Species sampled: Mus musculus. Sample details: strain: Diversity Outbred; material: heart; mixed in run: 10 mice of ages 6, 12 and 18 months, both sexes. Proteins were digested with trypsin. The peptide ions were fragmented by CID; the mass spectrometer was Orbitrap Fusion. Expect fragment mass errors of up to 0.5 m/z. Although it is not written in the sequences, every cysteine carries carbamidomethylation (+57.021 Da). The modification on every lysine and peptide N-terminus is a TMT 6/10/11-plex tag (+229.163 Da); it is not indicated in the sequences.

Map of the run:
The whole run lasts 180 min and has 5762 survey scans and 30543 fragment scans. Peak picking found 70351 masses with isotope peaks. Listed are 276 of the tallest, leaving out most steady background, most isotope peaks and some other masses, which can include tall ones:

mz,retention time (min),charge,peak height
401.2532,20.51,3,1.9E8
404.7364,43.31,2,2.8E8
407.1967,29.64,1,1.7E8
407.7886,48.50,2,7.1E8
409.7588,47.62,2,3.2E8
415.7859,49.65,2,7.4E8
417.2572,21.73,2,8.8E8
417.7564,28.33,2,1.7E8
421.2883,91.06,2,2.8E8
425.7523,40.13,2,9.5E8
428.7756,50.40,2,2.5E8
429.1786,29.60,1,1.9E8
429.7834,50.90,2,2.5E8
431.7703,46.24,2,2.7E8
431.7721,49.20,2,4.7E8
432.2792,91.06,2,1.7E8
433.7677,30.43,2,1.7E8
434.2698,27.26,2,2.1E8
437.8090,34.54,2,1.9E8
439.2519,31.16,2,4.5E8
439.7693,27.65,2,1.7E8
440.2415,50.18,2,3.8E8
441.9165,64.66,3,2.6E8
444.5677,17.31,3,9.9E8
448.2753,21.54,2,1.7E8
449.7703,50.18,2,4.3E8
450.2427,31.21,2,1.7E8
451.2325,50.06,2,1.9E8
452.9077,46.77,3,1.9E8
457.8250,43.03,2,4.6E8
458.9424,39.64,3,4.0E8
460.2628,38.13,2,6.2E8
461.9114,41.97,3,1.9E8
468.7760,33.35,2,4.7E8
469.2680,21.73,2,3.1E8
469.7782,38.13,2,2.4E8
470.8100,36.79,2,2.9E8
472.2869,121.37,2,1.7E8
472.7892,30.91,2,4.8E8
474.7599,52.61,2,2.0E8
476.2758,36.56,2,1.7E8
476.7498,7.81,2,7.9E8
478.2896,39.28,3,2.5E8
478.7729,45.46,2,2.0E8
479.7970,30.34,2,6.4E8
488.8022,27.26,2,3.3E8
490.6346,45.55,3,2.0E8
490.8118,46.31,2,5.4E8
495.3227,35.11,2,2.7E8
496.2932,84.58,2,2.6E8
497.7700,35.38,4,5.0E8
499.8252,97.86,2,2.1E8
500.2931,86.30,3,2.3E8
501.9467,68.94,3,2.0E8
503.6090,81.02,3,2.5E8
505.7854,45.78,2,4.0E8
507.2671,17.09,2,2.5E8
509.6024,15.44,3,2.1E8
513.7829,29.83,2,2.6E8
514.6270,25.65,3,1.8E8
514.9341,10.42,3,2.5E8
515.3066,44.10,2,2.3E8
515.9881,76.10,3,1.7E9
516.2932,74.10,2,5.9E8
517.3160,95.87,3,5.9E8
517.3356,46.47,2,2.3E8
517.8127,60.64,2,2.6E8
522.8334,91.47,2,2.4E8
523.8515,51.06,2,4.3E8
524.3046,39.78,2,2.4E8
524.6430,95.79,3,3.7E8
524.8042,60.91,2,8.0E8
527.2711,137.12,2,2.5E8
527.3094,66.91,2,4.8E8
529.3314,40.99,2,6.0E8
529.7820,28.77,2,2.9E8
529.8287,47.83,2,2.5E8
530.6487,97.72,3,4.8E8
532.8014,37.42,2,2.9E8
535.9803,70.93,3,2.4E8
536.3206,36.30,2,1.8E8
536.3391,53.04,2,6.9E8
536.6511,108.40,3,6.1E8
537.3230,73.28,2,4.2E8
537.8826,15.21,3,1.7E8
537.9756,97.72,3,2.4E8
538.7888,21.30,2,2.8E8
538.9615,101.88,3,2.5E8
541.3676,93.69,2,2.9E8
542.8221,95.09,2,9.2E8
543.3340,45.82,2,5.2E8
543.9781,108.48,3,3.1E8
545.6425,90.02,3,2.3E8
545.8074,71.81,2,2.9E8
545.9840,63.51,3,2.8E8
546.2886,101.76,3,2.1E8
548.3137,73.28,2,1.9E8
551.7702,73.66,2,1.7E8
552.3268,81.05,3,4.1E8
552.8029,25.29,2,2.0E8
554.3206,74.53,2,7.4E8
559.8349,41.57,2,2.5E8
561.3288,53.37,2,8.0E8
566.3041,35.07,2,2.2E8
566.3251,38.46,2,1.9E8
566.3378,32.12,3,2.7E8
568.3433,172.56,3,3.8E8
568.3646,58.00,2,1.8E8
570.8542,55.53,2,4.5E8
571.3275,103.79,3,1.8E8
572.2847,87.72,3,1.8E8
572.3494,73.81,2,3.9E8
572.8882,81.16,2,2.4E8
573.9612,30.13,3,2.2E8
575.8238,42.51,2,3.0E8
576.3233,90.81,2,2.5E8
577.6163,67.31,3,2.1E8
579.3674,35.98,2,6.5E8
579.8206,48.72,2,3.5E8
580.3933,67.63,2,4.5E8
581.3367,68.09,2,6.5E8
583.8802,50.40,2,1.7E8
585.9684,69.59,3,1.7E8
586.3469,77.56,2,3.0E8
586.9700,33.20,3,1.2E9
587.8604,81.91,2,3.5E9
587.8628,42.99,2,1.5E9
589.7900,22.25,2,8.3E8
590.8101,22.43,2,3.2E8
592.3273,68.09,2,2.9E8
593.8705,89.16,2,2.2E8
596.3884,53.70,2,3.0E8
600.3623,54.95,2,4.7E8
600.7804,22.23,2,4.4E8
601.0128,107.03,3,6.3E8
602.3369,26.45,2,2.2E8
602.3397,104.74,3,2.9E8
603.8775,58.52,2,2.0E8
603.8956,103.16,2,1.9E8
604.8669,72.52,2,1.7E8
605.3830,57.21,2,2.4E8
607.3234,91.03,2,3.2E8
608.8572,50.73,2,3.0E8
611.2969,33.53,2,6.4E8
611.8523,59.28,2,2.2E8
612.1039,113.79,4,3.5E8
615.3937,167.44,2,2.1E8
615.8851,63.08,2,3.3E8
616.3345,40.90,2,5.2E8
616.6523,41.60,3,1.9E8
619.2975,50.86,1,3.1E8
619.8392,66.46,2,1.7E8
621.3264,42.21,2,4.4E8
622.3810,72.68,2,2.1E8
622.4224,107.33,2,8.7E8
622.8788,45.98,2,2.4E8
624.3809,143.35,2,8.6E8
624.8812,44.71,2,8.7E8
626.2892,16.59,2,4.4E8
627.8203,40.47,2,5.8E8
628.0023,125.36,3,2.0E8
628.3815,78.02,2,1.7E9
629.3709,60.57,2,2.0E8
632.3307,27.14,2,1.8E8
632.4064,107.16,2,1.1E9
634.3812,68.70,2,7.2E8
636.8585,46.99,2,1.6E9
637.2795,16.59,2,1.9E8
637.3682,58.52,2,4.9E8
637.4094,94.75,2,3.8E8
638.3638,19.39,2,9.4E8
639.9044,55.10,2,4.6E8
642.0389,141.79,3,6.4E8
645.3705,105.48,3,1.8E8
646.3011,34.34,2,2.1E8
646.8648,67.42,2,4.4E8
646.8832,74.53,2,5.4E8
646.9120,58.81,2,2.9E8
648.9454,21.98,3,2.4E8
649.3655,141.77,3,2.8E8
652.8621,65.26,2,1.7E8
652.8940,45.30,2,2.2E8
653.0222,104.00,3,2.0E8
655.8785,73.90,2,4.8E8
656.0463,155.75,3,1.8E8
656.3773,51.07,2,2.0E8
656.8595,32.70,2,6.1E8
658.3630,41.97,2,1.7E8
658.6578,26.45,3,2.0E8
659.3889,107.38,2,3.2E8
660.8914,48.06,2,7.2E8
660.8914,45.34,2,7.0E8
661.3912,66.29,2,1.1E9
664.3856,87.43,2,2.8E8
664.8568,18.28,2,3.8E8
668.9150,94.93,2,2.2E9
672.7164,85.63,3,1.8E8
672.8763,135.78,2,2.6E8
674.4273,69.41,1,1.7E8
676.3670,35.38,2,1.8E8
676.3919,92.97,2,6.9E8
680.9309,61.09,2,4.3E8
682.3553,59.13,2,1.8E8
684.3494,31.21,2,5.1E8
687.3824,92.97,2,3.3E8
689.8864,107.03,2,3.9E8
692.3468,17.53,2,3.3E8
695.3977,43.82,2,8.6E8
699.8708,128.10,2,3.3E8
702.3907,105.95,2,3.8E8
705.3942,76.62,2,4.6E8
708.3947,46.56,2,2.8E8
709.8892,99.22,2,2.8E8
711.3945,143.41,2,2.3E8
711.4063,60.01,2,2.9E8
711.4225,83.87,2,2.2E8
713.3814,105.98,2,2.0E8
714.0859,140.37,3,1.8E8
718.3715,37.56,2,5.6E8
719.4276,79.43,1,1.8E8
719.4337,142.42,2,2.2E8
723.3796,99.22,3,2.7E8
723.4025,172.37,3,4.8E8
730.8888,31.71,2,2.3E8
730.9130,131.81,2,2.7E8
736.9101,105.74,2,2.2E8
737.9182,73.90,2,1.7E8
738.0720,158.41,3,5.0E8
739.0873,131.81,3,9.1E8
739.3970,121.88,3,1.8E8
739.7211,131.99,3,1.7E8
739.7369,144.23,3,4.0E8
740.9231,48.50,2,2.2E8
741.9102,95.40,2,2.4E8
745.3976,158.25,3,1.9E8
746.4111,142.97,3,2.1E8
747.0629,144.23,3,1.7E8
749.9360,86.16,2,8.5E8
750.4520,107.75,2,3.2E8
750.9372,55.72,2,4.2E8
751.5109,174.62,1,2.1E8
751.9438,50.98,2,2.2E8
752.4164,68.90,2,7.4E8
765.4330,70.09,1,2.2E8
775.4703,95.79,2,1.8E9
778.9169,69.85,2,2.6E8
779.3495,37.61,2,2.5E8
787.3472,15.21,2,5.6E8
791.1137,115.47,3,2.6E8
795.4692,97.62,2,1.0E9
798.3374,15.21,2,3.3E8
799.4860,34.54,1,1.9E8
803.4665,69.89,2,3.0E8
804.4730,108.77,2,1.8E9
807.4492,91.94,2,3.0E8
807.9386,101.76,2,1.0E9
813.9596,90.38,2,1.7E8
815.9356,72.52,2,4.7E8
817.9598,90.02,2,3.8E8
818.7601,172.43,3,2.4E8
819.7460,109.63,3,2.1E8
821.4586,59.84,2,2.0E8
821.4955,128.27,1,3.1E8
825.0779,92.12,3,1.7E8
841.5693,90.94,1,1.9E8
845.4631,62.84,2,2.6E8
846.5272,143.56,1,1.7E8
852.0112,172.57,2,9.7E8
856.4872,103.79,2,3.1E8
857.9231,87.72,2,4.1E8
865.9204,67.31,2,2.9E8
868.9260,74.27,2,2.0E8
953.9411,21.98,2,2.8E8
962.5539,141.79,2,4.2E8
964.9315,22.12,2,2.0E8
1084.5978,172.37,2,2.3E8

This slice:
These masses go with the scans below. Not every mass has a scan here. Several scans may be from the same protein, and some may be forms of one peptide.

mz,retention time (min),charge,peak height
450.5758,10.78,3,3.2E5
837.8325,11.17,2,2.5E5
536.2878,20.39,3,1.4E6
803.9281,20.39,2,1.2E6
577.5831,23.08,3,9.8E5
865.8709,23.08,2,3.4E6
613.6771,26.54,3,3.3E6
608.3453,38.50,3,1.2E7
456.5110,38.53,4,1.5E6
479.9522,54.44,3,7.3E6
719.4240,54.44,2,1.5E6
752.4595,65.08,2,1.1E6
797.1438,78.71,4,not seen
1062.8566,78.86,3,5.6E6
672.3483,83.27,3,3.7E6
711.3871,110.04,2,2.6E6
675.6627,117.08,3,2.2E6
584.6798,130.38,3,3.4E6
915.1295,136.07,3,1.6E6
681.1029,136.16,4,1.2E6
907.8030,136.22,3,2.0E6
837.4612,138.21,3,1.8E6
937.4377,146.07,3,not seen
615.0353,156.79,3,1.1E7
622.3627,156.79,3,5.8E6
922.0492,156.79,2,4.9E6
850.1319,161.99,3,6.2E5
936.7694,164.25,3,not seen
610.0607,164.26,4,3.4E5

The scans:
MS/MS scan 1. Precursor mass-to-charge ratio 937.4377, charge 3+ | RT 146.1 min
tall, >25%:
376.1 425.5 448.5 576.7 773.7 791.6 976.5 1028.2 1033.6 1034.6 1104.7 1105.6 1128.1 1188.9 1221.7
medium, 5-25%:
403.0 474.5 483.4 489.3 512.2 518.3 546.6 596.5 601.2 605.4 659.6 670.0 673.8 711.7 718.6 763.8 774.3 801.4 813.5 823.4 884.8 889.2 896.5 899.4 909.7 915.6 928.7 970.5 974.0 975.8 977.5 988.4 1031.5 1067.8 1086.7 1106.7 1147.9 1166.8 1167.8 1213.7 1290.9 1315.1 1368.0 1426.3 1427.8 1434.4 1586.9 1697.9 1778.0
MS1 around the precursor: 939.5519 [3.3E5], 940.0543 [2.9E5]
Peak identities: 425.5 is y3, 518.3 is a3, 546.6 is b3, 659.6 is y5, 773.7 is b5, 976.5 is y8, 977.5 is y8 M+1, 1033.6 is y9, 1034.6 is y9 M+1, 1067.8 is b7, 1086.7 is y10-H2O, 1104.7 is y10, 1105.6 is y10 M+1, 1166.8 is b8 or y20-H2O^2+
Best match: DNSNLYMVM(+15.99)EYVAGGEMFSHLR selected as M+2
Probability correct: 30%
Competing matches: DNSNLYM(+15.99)VMEYVAGGEMFSHLR selected as M+2 (5%)
The doubt is over which residue is modified.
From: cAMP-dependent protein kinase catalytic subunit alpha (Prkaca, P05132), if the peptide is right

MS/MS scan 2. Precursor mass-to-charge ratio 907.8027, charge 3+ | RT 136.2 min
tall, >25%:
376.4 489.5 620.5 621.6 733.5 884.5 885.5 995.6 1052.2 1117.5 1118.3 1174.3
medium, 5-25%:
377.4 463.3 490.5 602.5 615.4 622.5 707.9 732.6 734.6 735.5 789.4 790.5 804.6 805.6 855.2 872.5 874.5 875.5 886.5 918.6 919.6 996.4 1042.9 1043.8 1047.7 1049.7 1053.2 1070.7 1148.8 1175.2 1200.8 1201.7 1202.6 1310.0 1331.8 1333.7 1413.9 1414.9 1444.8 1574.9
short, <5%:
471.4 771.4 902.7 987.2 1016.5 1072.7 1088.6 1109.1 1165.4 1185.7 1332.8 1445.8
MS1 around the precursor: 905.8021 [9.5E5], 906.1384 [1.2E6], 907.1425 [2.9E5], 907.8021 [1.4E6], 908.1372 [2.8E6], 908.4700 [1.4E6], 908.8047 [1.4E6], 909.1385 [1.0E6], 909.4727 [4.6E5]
Peak identities: 376.4 is y1, 377.4 is y1 M+1, 471.4 is y2-H2O, 489.5 is y2, 490.5 is y2 M+1, 602.5 is y3-H2O, 615.4 is b3, 620.5 is y3, 621.6 is y3 M+1, 733.5 is y4, 771.4 is b5-H2O, 789.4 is b5, 804.6 is y5, 805.6 is y5 M+1, 874.5 is a6, 884.5 is b6-H2O, 885.5 is b6-NH3, 886.5 is b6-NH3 M+1, 918.6 is y6, 919.6 is y6 M+1, 1047.7 is y7, 1070.7 is b8, 1117.5 is b18^2+, 1148.8 is y8, 1185.7 is b9, 1413.9 is b11, 1414.9 is b11 M+1
Best match: WQASSLPADDLCTENAIMLK
Probability correct: 99%
From: Cytoplasmic dynein 1 heavy chain 1 (Dync1h1, Q9JHU4)

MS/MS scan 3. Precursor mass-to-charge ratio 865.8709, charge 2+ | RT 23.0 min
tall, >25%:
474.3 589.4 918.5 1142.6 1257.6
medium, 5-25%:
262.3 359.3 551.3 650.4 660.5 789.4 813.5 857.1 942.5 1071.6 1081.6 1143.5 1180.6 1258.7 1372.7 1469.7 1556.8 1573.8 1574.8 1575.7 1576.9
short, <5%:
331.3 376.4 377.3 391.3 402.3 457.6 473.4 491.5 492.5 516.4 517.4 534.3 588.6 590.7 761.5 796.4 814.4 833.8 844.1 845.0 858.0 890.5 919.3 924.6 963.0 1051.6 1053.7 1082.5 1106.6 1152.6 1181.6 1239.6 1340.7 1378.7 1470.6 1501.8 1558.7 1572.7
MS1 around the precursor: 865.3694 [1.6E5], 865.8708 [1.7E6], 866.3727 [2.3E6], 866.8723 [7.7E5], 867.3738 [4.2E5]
Peak identities: 262.3 is y2, 331.3 is a1, 359.3 is b1, 391.3 is y3, 474.3 is b2, 534.3 is y4-NH3, 551.3 is y4, 589.4 is b3, 650.4 is y5, 660.5 is b4, 761.5 is a5, 789.4 is b5, 813.5 is y6, 814.4 is y6 M+1, 857.1 is p-H2O^2+, 890.5 is a6, 918.5 is b6, 919.3 is b6 M+1, 942.5 is y7, 1071.6 is y8, 1081.6 is b7, 1082.5 is b7 M+1, 1142.6 is y9, 1143.5 is y9 M+1, 1180.6 is b8, 1181.6 is b8 M+1, 1239.6 is y10-H2O, 1257.6 is y10, 1258.7 is y10 M+1, 1340.7 is b9, 1372.7 is y11, 1469.7 is b10, 1470.6 is b10 M+1, 1556.8 is b11
Best match: EDDAEEYVCESR
Probability correct: 99%
From: Obscurin (Obscn, A2AAJ9)

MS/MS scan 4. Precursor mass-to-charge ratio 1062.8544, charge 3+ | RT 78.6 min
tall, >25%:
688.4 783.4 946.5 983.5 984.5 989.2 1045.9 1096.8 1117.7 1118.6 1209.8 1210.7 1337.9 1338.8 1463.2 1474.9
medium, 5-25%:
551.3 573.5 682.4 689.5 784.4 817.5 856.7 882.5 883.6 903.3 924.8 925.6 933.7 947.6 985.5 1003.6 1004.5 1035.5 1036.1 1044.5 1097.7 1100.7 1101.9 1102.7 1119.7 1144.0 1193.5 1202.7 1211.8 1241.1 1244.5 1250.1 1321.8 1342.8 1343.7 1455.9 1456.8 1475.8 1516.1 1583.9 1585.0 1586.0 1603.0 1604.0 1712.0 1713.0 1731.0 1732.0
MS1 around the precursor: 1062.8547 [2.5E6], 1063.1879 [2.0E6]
Peak identities: 551.3 is y5, 573.5 is b3, 682.4 is y6, 688.4 is b4, 689.5 is b4 M+1, 783.4 is y7, 784.4 is y7 M+1, 817.5 is b5, 882.5 is y8, 883.6 is y8 M+1, 925.6 is b14^2+, 946.5 is b6, 947.6 is b6 M+1, 983.5 is y9, 984.5 is y9 M+1, 1003.6 is b7, 1004.5 is b7 M+1, 1035.5 is y18^2+, 1045.9 is b16^2+, 1096.8 is y10, 1097.7 is y10 M+1, 1102.7 is b17^2+, 1117.7 is b8, 1118.6 is b8 M+1, 1202.7 is b19^2+, 1209.8 is y11, 1210.7 is y11 M+1, 1241.1 is y22-H2O^2+, 1244.5 is b20-H2O^2+, 1250.1 is y22^2+, 1337.9 is y12, 1338.8 is y12 M+1, 1456.8 is b11, 1463.2 is b24^2+, 1474.9 is y13, 1475.8 is y13 M+1, 1585.0 is b12, 1586.0 is b12 M+1, 1603.0 is y14, 1604.0 is y14 M+1, 1731.0 is y15, 1732.0 is y15 M+1
Best match: LTEDEEGNPQ(+0.98)LQQHQLITVTMSSDSR
Probability correct: 25%
Competing matches: LTEDEEGNPQLQ(+0.98)QHQLITVTMSSDSR (20%); LTEDEEGNPQLQQHQ(+0.98)LITVTMSSDSR (20%); LTEDEEGN(+0.98)PQLQQHQLITVTMSSDSR (15%)
The doubt is over which residue is modified.
From: Pyruvate dehydrogenase protein X component, mitochondrial (Pdhx, Q8BKZ9), if the peptide is right

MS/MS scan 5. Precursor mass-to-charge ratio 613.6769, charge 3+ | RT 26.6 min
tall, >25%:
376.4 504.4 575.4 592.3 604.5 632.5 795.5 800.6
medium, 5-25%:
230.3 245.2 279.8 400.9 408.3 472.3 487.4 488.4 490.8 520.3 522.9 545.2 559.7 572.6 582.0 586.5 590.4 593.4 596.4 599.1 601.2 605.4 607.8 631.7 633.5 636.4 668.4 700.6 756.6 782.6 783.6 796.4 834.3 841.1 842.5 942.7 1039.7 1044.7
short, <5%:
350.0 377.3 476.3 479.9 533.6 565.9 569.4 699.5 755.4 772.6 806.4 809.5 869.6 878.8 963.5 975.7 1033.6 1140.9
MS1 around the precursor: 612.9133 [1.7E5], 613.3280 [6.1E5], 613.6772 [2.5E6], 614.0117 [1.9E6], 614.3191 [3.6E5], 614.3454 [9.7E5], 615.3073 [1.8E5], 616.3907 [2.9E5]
Peak identities: 376.4 is y1, 377.3 is y1 M+1, 400.9 is b5^2+, 487.4 is y2-NH3, 504.4 is y2, 520.3 is y7^2+, 522.9 is b7^2+, 569.4 is b3-NH3, 575.4 is y3, 586.5 is b3, 604.5 is b8^2+, 607.8 is p-H2O^3+, 632.5 is y4, 633.5 is y4 M+1, 668.4 is b10^2+, 699.5 is b4, 782.6 is b5-H2O, 795.5 is y5, 796.4 is y5 M+1, 800.6 is b5, 942.7 is y6, 1039.7 is y7, 1044.7 is b7
Best match: RAEITPM(+15.99)YGAQK
Probability correct: 99%
From: Growth hormone-inducible transmembrane protein (Ghitm, Q91VC9)

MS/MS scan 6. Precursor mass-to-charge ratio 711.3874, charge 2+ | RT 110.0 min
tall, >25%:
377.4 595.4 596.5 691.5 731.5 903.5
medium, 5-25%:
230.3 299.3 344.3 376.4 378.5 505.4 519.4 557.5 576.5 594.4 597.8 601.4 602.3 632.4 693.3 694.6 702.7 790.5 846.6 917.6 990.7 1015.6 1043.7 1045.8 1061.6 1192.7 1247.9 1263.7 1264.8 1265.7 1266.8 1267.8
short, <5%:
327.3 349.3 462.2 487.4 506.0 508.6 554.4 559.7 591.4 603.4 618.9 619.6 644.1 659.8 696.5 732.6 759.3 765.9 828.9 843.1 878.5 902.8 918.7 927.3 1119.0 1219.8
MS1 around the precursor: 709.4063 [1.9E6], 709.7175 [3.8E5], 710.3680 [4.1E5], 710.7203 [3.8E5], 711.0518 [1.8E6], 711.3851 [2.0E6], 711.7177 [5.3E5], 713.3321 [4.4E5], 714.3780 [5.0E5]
Peak identities: 344.3 is y2-NH3, 349.3 is a1, 377.4 is b1, 378.5 is b1 M+1, 487.4 is b2-H2O, 505.4 is b2, 519.4 is y4, 576.5 is b3, 632.4 is y5, 691.5 is b4, 702.7 is p-H2O^2+, 731.5 is y6, 732.6 is y6 M+1, 790.5 is b5, 846.6 is y7, 903.5 is b6, 917.6 is y8, 918.7 is y8 M+1, 990.7 is b7, 1043.7 is b8-H2O, 1045.8 is y9, 1061.6 is b8, 1219.8 is a9, 1247.9 is b9
Best match: FQADVLSAWR
Probability correct: 99%
From: Plasmalemma vesicle-associated protein (Plvap, Q91VC4)

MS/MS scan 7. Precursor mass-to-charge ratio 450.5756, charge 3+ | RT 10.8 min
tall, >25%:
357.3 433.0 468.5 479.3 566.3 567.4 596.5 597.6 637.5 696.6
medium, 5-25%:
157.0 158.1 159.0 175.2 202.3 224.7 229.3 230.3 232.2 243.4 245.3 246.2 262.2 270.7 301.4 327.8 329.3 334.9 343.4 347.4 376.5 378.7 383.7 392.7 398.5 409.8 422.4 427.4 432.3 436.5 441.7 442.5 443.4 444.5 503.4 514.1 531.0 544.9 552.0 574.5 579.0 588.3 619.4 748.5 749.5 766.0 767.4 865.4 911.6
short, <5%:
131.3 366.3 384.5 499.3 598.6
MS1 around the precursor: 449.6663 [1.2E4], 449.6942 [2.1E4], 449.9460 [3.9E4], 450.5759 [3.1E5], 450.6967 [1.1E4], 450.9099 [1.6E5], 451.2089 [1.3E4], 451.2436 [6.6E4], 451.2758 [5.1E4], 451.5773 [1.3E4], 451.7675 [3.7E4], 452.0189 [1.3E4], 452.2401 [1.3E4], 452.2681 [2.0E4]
Peak identities: 158.1 is y1-NH3, 175.2 is y1, 243.4 is b2^2+, 262.2 is y2, 329.3 is b1, 357.3 is b4^2+, 422.4 is y3, 427.4 is b6-H2O^2+, 433.0 is y8^2+, 436.5 is b6^2+, 479.3 is y4, 544.9 is b8^2+, 566.3 is y5, 588.3 is b9^2+, 619.4 is y6-H2O, 637.5 is y6, 865.4 is y8, 911.6 is b7-NH3
Best match: VRVEASGCSR
Probability correct: 99%
From: Obscurin (Obscn, A2AAJ9)

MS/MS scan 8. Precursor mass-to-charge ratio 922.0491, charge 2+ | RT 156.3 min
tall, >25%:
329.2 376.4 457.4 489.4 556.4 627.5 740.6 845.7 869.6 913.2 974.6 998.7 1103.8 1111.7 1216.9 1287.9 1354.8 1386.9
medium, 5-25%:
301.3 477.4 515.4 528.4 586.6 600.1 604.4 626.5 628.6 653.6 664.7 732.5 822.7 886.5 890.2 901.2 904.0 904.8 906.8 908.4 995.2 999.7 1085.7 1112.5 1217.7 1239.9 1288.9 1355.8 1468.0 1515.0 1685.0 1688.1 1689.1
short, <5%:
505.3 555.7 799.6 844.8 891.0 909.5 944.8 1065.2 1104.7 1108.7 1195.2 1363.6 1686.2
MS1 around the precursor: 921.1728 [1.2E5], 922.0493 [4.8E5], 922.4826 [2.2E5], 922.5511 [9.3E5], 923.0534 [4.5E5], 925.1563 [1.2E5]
Peak identities: 301.3 is a1, 329.2 is b1, 376.4 is y1, 457.4 is b2, 489.4 is y2, 528.4 is a3, 556.4 is b3, 586.6 is y3-H2O, 604.4 is y3, 627.5 is b4, 628.6 is b4 M+1, 732.5 is y4, 740.6 is b5, 845.7 is y5, 869.6 is b6, 913.2 is p-H2O^2+, 974.6 is y6, 998.7 is b7, 999.7 is b7 M+1, 1085.7 is y7-H2O, 1103.8 is y7, 1104.7 is y7 M+1, 1111.7 is b8, 1112.5 is b8 M+1, 1216.9 is y8, 1239.9 is b9, 1287.9 is y9, 1288.9 is y9 M+1, 1354.8 is b10, 1355.8 is b10 M+1, 1386.9 is y10, 1468.0 is b11, 1515.0 is y11
Best match: VQVALEELQDLK
Probability correct: 99%
From: Cytoplasmic dynein 1 heavy chain 1 (Dync1h1, Q9JHU4)

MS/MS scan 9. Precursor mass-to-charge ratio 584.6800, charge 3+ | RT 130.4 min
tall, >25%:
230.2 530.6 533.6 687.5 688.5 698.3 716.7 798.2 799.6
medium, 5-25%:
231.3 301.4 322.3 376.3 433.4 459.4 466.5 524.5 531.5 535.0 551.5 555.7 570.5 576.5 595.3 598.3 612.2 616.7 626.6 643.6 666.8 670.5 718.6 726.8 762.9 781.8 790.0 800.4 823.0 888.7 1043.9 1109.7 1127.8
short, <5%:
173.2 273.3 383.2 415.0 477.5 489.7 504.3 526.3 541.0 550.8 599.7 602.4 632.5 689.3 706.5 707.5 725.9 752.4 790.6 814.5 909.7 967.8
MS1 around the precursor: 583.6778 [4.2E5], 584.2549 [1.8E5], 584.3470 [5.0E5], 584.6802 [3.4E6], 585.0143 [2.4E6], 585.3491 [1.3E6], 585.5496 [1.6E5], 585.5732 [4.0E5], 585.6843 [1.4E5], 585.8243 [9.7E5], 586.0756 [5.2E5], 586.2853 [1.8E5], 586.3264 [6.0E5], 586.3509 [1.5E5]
Peak identities: 230.2 is b3^2+, 273.3 is a1, 301.4 is b1, 322.3 is y4^2+, 376.3 is y1, 433.4 is y2, 459.4 is b3, 530.6 is y3, 531.5 is y3 M+1, 626.6 is y4-NH3, 643.6 is y4, 698.3 is y11^2+, 726.8 is y12^2+, 909.7 is b7, 1043.9 is y8, 1109.7 is b9
Best match: AGTLDLSLSLPGK and a sodium ion in place of a proton (+21.982 Da), position not fixed by the fragments
Probability correct: 90%
From: Thrombospondin-1 (Thbs1, P35441)

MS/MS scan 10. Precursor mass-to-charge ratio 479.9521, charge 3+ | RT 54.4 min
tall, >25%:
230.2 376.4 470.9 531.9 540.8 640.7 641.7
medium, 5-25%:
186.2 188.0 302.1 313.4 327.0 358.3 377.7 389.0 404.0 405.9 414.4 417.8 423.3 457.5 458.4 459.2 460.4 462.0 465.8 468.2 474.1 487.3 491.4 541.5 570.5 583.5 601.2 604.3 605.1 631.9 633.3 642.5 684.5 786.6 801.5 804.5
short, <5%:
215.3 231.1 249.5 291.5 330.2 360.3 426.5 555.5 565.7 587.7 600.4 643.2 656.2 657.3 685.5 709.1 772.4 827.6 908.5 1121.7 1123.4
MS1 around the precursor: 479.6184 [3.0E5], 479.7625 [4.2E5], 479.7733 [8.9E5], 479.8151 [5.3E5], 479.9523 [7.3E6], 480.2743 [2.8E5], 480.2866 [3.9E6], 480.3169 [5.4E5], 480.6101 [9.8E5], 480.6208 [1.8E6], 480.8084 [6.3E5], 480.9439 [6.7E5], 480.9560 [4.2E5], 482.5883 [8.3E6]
Peak identities: 330.2 is a1, 358.3 is b1, 376.4 is y1, 377.7 is y4^2+, 457.5 is b2, 474.1 is p-H2O^3+, 491.4 is y6^2+, 531.9 is b7^2+, 540.8 is y7^2+, 570.5 is b3, 684.5 is b4, 685.5 is b4 M+1
Best match: QVLNQIDK + a sodium ion in place of a proton (+21.982 Da) (site open)
Probability correct: 90%
From: Alpha-2-HS-glycoprotein (Ahsg, P29699)

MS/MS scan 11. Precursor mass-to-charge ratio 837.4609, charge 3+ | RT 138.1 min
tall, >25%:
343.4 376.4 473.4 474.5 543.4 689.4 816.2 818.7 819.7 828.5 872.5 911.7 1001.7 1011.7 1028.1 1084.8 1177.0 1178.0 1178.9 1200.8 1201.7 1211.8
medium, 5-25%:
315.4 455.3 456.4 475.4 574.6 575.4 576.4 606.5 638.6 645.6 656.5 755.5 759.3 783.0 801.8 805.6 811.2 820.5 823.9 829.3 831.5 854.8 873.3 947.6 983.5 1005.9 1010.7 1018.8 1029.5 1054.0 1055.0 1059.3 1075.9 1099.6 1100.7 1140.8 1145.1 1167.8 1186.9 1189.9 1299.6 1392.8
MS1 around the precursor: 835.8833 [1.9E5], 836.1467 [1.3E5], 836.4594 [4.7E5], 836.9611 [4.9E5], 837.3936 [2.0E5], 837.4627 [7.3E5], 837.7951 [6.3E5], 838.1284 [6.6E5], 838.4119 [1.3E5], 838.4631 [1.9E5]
Peak identities: none made
Best match: unidentified

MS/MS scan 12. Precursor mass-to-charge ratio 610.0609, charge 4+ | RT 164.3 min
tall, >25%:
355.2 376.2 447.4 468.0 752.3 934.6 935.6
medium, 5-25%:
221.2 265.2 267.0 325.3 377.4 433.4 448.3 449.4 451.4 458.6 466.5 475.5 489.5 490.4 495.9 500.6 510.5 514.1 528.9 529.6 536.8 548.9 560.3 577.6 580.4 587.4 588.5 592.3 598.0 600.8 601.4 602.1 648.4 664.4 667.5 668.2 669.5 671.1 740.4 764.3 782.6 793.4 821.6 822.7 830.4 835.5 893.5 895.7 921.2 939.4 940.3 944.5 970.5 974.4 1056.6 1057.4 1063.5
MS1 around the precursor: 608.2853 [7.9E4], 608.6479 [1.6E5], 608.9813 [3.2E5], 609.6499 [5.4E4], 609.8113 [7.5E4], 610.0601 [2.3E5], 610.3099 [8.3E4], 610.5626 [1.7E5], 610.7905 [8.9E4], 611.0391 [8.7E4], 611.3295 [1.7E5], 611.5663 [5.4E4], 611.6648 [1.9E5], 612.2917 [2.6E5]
Peak identities: 355.2 is b3^2+, 376.2 is y1, 377.4 is y1 M+1, 447.4 is y2, 448.3 is y2 M+1, 560.3 is y3, 752.3 is y10^2+, 793.4 is a4, 934.6 is b5, 935.6 is y6, 939.4 is b12^2+
Best match: YWELIYEDCM(+15.99)DLIAK selected as M+1
Probability correct: 80%
From: Citrate synthase, mitochondrial (Cs, Q9CZU6), if the peptide is right

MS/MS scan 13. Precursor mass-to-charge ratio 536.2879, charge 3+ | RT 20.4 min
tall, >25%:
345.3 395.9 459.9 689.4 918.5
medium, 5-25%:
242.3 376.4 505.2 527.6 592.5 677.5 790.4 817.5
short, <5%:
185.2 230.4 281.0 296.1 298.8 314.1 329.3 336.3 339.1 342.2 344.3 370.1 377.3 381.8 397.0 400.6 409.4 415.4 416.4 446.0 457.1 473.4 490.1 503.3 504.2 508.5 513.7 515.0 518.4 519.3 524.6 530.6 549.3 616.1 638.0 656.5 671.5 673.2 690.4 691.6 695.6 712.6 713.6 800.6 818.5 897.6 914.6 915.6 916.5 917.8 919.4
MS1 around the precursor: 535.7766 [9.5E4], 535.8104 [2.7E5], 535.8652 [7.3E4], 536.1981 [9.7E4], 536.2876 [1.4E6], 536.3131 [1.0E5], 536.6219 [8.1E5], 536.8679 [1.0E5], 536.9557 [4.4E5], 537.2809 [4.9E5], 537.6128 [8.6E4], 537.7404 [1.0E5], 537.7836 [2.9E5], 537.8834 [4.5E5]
Peak identities: 345.3 is b1, 376.4 is y1, 377.3 is y1 M+1, 395.9 is b5^2+, 409.4 is y5^2+, 459.9 is b6^2+, 592.5 is y3, 671.5 is y4-H2O, 677.5 is b4, 689.4 is y4, 690.4 is y4 M+1, 790.4 is b5, 817.5 is y5, 818.5 is y5 M+1, 918.5 is b6, 919.4 is b6 M+1
Best match: DGM(+15.99)QLQPSEK
Probability correct: 99%
From: Obscurin (Obscn, A2AAJ9)

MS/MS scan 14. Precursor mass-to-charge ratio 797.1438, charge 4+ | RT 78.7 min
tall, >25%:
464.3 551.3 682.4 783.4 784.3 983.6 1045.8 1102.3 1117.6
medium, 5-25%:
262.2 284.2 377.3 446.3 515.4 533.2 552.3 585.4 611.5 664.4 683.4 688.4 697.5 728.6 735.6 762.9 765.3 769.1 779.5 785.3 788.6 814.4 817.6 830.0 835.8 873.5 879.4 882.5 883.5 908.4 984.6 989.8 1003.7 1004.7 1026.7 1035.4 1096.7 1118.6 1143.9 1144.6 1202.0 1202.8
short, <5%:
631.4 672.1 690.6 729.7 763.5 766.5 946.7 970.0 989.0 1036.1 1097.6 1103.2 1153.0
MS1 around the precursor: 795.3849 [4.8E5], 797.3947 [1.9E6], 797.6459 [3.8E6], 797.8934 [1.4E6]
Peak identities: 262.2 is y2, 377.3 is y3, 446.3 is y4-H2O, 464.3 is y4, 533.2 is y5-H2O, 551.3 is y5, 552.3 is y5 M+1, 664.4 is y6-H2O, 682.4 is y6, 683.4 is y6 M+1, 688.4 is b4, 728.6 is y19^3+ or b11^2+, 765.3 is y7-H2O, 783.4 is y7, 784.3 is y7 M+1, 817.6 is b5, 882.5 is y8, 883.5 is y8 M+1, 946.7 is b6, 983.6 is y9, 984.6 is y9 M+1, 989.0 is b15^2+, 1035.4 is y18^2+, 1045.8 is b16^2+, 1096.7 is y10, 1097.6 is y10 M+1, 1102.3 is b17^2+, 1117.6 is b8, 1118.6 is b8 M+1, 1143.9 is b18-H2O^2+, 1202.0 is b19^2+
Best match: LTEDEEGNPQLQQHQLITVTMSSDSR
Probability correct: 99%
From: Pyruvate dehydrogenase protein X component, mitochondrial (Pdhx, Q8BKZ9)

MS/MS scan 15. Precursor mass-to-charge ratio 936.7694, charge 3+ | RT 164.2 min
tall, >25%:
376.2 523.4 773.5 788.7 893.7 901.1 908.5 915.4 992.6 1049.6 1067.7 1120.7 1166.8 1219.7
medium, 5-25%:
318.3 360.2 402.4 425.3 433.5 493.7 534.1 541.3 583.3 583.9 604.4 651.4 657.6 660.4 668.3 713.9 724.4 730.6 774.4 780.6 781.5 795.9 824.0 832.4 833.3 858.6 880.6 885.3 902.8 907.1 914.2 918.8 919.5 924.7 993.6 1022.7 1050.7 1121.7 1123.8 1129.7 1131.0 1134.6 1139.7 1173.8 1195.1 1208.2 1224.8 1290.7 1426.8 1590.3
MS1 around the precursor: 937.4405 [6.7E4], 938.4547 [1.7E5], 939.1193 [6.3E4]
Peak identities: 425.3 is y3, 660.4 is b4, 773.5 is b5, 774.4 is b5 M+1, 880.6 is b13^2+, 908.5 is b14^2+ or a6, 992.6 is y8, 993.6 is y8 M+1, 1049.6 is y9, 1050.7 is y9 M+1, 1067.7 is b7, 1120.7 is y10, 1121.7 is y10 M+1, 1166.8 is b8, 1219.7 is y11, 1426.8 is b10
Best match: DNSNLYMVMEYVAGGEM(+15.99)FSHLR
Probability correct: 90%
From: cAMP-dependent protein kinase catalytic subunit alpha (Prkaca, P05132)

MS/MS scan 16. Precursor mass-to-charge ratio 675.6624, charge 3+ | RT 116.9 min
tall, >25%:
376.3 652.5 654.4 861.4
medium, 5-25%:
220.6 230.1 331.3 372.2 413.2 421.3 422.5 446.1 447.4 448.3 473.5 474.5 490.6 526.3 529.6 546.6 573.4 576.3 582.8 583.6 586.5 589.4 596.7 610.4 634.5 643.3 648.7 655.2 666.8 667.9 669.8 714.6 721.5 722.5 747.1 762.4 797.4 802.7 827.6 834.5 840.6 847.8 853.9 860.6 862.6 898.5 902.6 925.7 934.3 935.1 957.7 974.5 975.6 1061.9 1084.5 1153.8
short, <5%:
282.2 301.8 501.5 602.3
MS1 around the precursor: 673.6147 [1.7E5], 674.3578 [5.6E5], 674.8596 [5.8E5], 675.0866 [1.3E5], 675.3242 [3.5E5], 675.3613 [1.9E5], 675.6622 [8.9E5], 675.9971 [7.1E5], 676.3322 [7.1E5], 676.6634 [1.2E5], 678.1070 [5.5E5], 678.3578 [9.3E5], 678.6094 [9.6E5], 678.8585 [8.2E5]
Peak identities: 331.3 is b1, 501.5 is a3, 529.6 is b3, 582.8 is b9^2+, 586.5 is b4, 648.7 is b10^2+, 669.8 is p-H2O^3+, 714.6 is b5, 827.6 is b6, 847.8 is y15^2+, 860.6 is b14^2+, 861.4 is y7
Best match: TVVGQITVDMM(+15.99)YGGMR with a sodium ion in place of a proton (+21.982 Da); the site is not settled
Probability correct: 30%
Competing matches: TVVGQITVDM(+15.99)MYGGMR with a sodium ion in place of a proton (+21.982 Da); the site is not settled (5%)
The doubt is over which residue is modified.
From: Citrate synthase, mitochondrial (Cs, Q9CZU6), if the peptide is right

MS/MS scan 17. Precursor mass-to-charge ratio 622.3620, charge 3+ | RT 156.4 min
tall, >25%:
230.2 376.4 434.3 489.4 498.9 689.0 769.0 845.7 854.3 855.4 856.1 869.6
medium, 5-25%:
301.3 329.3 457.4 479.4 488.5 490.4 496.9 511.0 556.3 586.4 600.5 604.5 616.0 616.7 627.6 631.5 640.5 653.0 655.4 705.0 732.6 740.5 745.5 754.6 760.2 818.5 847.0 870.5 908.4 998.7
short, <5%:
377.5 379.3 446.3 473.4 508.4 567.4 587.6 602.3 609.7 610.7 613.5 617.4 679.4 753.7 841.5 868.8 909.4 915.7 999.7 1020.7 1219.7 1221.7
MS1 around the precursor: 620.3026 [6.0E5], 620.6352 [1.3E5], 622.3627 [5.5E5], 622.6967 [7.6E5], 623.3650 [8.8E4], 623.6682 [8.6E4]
Relative to scan 8, the neutral mass is about 21.98 Da heavier. Shared peaks include that scan's b4, b5, b6, y1, y2, y3, y4 and y5. Moved by the same mass: scan 8's b7 to 1020.7.
Peak identities: 301.3 is a1, 329.3 is b1, 376.4 is y1, 377.5 is y1 M+1, 457.4 is b2, 489.4 is y2, 490.4 is y2 M+1, 498.9 is y6^2+, 511.0 is b7^2+, 556.3 is b3, 567.4 is b8^2+, 586.4 is y3-H2O, 604.5 is y3, 627.6 is b4, 631.5 is b9^2+, 655.4 is y9^2+, 689.0 is b10^2+, 705.0 is y10^2+, 732.6 is y4, 740.5 is b5, 745.5 is b11^2+, 760.2 is y11-H2O^2+, 769.0 is y11^2+, 845.7 is y5, 869.6 is b6, 870.5 is b6 M+1, 1020.7 is b7, 1221.7 is y8-NH3
Best match: VQVALEELQDLK plus a sodium ion in place of a proton (+21.982 Da), site not determined
Probability correct: 90%
From: Cytoplasmic dynein 1 heavy chain 1 (Dync1h1, Q9JHU4)

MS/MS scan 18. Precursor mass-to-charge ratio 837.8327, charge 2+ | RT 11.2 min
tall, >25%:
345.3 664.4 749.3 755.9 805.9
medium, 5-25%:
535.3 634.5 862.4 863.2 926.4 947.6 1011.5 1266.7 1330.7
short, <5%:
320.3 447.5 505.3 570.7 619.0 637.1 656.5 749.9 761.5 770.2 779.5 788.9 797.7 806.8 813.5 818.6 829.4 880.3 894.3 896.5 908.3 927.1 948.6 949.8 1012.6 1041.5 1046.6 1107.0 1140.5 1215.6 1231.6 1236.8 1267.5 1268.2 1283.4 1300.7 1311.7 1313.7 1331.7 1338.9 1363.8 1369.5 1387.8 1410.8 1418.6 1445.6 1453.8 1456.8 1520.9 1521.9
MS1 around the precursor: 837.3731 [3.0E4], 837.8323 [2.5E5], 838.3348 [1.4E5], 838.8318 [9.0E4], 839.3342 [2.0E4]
Peak identities: 345.3 is b1, 505.3 is b2, 535.3 is y4, 634.5 is b3, 664.4 is y5, 749.3 is b4, 761.5 is y6-H2O, 779.5 is y6, 896.5 is b5, 926.4 is y7, 1011.5 is b6, 1012.6 is b6 M+1, 1041.5 is y8, 1140.5 is b7, 1300.7 is b8, 1330.7 is y10, 1331.7 is y10 M+1, 1369.5 is b9-H2O
Best match: N(+0.98)CEDM(+15.99)DECSIR
Probability correct: 99%
From: Fibrillin-1 (Fbn1, Q61554)

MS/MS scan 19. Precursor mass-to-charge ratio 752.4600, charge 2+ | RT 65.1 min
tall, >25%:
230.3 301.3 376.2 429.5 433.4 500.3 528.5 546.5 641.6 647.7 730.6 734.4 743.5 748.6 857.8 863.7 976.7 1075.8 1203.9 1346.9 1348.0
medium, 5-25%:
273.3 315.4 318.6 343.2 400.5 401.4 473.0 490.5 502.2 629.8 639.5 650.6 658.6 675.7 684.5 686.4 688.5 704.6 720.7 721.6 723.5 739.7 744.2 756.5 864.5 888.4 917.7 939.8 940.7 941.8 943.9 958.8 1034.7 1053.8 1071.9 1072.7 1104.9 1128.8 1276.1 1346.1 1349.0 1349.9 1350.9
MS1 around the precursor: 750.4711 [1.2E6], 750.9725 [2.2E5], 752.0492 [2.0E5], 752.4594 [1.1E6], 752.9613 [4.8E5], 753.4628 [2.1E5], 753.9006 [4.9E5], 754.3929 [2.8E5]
Peak identities: 273.3 is a1, 301.3 is b1, 376.2 is y1, 429.5 is b2, 433.4 is y2, 500.3 is a3, 528.5 is b3, 546.5 is y3, 629.8 is y4-H2O, 641.6 is b4, 647.7 is y4, 739.7 is b5-NH3, 743.5 is p-H2O^2+, 748.6 is y5, 756.5 is b5, 857.8 is b6, 863.7 is y6, 864.5 is y6 M+1, 940.7 is b7-H2O, 941.8 is b7-H2O M+1, 958.8 is b7, 976.7 is y7, 1053.8 is b8-H2O, 1071.9 is b8, 1075.8 is y8, 1128.8 is b9, 1203.9 is y9
Best match: AQVIDTTIGK
Probability correct: 99%
From: Cadherin 19, type 2 (Cdh19, E9Q3A7)

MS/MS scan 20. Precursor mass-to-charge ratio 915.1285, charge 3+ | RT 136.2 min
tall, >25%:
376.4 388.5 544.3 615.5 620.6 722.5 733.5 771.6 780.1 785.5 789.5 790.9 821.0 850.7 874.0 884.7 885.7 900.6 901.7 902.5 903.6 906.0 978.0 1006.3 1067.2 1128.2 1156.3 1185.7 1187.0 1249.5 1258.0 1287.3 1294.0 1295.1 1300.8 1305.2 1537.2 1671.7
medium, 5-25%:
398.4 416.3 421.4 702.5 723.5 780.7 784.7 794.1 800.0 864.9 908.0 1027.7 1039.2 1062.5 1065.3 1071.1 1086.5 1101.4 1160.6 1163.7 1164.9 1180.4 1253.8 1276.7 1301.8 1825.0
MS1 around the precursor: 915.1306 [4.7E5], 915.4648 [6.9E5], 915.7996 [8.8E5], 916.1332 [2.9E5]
Relative to scan 2, this peptide measures about 21.98 Da heavier. Recurring here: scan 2's b3, b5, b9, y1, y3 and y4. Shifted by that mass, divided by the ion's charge: scan 2's b18^2+ to 1128.2.
Peak identities: 376.4 is y1, 388.5 is a1, 416.3 is b1, 544.3 is b2, 615.5 is b3, 620.6 is y3, 702.5 is b4, 722.5 is y10^2+, 733.5 is y4, 780.1 is y11^2+, 789.5 is b5, 900.6 is y6-H2O, 902.5 is b6, 903.6 is b6 M+1, 978.0 is y15^2+, 1006.3 is b16^2+, 1062.5 is b17^2+, 1065.3 is y17^2+, 1128.2 is b18^2+, 1164.9 is y19^2+, 1185.7 is b9, 1300.8 is b10, 1301.8 is b10 M+1, 1825.0 is y14-NH3
Best match: WQASSLPADDLCTENAIMLK, carrying a sodium ion in place of a proton (+21.982 Da) at an undetermined site
Probability correct: 90%
From: Cytoplasmic dynein 1 heavy chain 1 (Dync1h1, Q9JHU4)

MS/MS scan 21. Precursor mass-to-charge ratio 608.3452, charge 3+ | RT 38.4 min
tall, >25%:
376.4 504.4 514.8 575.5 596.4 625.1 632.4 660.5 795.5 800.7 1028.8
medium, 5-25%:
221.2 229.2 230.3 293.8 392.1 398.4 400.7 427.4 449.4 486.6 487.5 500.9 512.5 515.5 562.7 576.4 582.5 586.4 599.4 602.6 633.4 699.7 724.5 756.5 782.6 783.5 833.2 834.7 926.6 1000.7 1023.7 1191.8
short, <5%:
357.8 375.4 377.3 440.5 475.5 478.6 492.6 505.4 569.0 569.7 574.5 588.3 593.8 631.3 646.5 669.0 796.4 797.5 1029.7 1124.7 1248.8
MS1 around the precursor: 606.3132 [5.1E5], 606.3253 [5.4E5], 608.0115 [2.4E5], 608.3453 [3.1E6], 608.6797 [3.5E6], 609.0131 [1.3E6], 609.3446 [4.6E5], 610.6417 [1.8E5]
Against scan 5, the neutral mass is about 16.00 Da lighter. The peaks in common include scan 5's b3, b4, b5, y1, y2, y3, y4 and y5. Shifted by that mass, divided by the ion's charge: that scan's b7 to 1028.8, b7^2+ to 514.8, b8^2+ to 596.4, b10^2+ to 660.5, y6 to 926.6.
Peak identities: 229.2 is b2^2+, 293.8 is b3^2+, 376.4 is y1, 377.3 is y1 M+1, 398.4 is y5^2+, 449.4 is b6^2+, 504.4 is y2, 505.4 is y2 M+1, 512.5 is y7^2+, 514.8 is b7^2+, 575.5 is y3, 576.4 is y3 M+1, 586.4 is b3, 596.4 is b8^2+, 602.6 is p-H2O^3+, 625.1 is b9^2+, 632.4 is y4, 633.4 is y4 M+1, 660.5 is b10^2+, 699.7 is b4, 724.5 is b11^2+, 782.6 is b5-H2O, 795.5 is y5, 796.4 is y5 M+1, 800.7 is b5, 926.6 is y6, 1023.7 is y7, 1028.8 is b7, 1029.7 is b7 M+1, 1124.7 is y8, 1191.8 is b8, 1248.8 is b9
Best match: RAEITPMYGAQK
Probability correct: 99%
From: Growth hormone-inducible transmembrane protein (Ghitm, Q91VC9)

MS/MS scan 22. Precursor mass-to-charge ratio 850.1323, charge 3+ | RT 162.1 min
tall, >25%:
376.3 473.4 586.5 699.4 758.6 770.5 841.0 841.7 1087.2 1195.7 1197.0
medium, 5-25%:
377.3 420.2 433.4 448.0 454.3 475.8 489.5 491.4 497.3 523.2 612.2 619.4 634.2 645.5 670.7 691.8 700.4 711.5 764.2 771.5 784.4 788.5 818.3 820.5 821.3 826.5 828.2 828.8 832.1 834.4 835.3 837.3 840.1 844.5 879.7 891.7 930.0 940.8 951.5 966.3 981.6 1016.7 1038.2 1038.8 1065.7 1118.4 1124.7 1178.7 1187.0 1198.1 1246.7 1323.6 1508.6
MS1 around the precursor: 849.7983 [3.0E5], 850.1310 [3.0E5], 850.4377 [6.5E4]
Peak identities: 376.3 is y1, 377.3 is y1 M+1, 448.0 is y5^2+, 473.4 is b3, 491.4 is y6^2+, 523.2 is y2, 699.4 is b12^2+, 940.8 is y15^2+, 981.6 is y6, 1246.7 is y9-H2O
Best match: VSGPPPNPPPIDPASLEEFK selected as M+2
Probability correct: 20%
Competing matches: VSGPPPN(+0.98)PPPIDPASLEEFK selected as M+1 (10%); AEAFM(+15.99)SPETLPSLGTARAPK (5%)
From: Plasmalemma vesicle-associated protein (Plvap, Q91VC4), if the peptide is right

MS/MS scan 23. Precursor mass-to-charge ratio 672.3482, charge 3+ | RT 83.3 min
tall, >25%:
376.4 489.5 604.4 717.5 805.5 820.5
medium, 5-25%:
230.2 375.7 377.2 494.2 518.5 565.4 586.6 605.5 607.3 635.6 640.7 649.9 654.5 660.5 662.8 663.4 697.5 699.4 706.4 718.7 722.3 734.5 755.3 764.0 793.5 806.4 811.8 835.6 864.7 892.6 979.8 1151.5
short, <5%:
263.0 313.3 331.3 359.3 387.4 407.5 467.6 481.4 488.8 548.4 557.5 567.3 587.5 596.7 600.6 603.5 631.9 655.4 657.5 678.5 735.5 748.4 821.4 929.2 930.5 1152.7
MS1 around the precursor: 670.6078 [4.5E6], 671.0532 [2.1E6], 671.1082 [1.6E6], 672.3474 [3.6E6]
Peak identities: 376.4 is y1, 377.2 is y1 M+1, 489.5 is y2, 518.5 is b3, 586.6 is y3-H2O, 604.4 is y3, 649.9 is b11^2+, 706.4 is y11^2+ or b12^2+, 717.5 is y4, 734.5 is b5, 735.5 is b5 M+1, 764.0 is b13^2+, 805.5 is b6, 806.4 is b6 M+1, 820.5 is b14^2+, 864.7 is y5, 892.6 is b7, 979.8 is y6, 1151.5 is b10, 1152.7 is b10 M+1
Best match: SNSSEASSGDFLDLK
Probability correct: 99%
From: Jupiter microtubule associated homolog 1 (Jpt1, P97825)

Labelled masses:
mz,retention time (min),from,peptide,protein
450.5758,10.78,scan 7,VRVEASGCSR,Obscn
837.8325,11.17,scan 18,N(+0.98)CEDM(+15.99)DECSIR,Fbn1
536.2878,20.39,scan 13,DGM(+15.99)QLQPSEK,Obscn
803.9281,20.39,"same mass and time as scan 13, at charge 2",DGM(+15.99)QLQPSEK,Obscn
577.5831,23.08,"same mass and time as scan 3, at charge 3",EDDAEEYVCESR,Obscn
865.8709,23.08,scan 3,EDDAEEYVCESR,Obscn
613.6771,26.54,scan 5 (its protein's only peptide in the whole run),RAEITPM(+15.99)YGAQK,Ghitm (rests on one peptide)
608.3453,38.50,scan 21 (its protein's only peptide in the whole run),RAEITPMYGAQK,Ghitm (rests on one peptide)
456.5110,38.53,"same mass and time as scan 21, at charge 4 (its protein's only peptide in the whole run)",RAEITPMYGAQK,Ghitm (rests on one peptide)
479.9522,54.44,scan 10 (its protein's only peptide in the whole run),QVLNQIDK with a sodium ion in place of a proton (+21.982 Da) (unlocalised),Ahsg (rests on one peptide)
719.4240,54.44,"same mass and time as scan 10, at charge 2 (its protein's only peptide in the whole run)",QVLNQIDK + a sodium ion in place of a proton (+21.982 Da) (site open),Ahsg (rests on one peptide)
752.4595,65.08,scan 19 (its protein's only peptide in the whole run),AQVIDTTIGK,Cdh19 (rests on one peptide)
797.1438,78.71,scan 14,LTEDEEGNPQLQQHQLITVTMSSDSR,Pdhx
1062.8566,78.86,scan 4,LTEDEEGNPQ(+0.98)LQQHQLITVTMSSDSR (only a guess),"Pdhx, if the peptide is right"
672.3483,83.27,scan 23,SNSSEASSGDFLDLK,Jpt1
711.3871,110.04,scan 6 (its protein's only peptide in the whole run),FQADVLSAWR,Plvap (rests on one peptide)
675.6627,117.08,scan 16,TVVGQITVDMM(+15.99)YGGMR with a sodium ion in place of a proton (+21.982 Da); the site is not settled (only a guess),"Cs, if the peptide is right"
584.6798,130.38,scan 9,"AGTLDLSLSLPGK plus a sodium ion in place of a proton (+21.982 Da), site not determined",Thbs1
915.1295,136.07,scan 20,"WQASSLPADDLCTENAIMLK plus a sodium ion in place of a proton (+21.982 Da), site not determined",Dync1h1
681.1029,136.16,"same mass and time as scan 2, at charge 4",WQASSLPADDLCTENAIMLK,Dync1h1
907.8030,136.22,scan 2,WQASSLPADDLCTENAIMLK,Dync1h1
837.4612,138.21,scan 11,unlabelled,-
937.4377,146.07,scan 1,DNSNLYMVM(+15.99)EYVAGGEMFSHLR selected as M+2 (only a guess),"Prkaca, if the peptide is right"
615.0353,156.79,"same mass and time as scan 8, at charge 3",VQVALEELQDLK,Dync1h1
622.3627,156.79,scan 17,VQVALEELQDLK with a sodium ion in place of a proton (+21.982 Da); the site is not settled,Dync1h1
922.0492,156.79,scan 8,VQVALEELQDLK,Dync1h1
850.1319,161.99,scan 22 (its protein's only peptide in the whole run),VSGPPPNPPPIDPASLEEFK selected as M+2 (only a guess),"Plvap, if the peptide is right (rests on one peptide)"
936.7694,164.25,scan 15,DNSNLYMVMEYVAGGEM(+15.99)FSHLR,Prkaca
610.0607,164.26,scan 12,YWELIYEDCM(+15.99)DLIAK selected as M+1 (uncertain),"Cs, if the peptide is right"

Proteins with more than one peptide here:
- Scans 2, 8, 17 and 20: 2 peptides of Cytoplasmic dynein 1 heavy chain 1 (Dync1h1, Q9JHU4). These scans cover residues 1317-1328 and 3560-3579 of its 4644 residues.
- Scans 3, 7 and 13: 3 peptides of Obscurin (Obscn, A2AAJ9). These scans cover residues 1461-1470, 2305-2316 and 2367-2376 of its 8886 residues.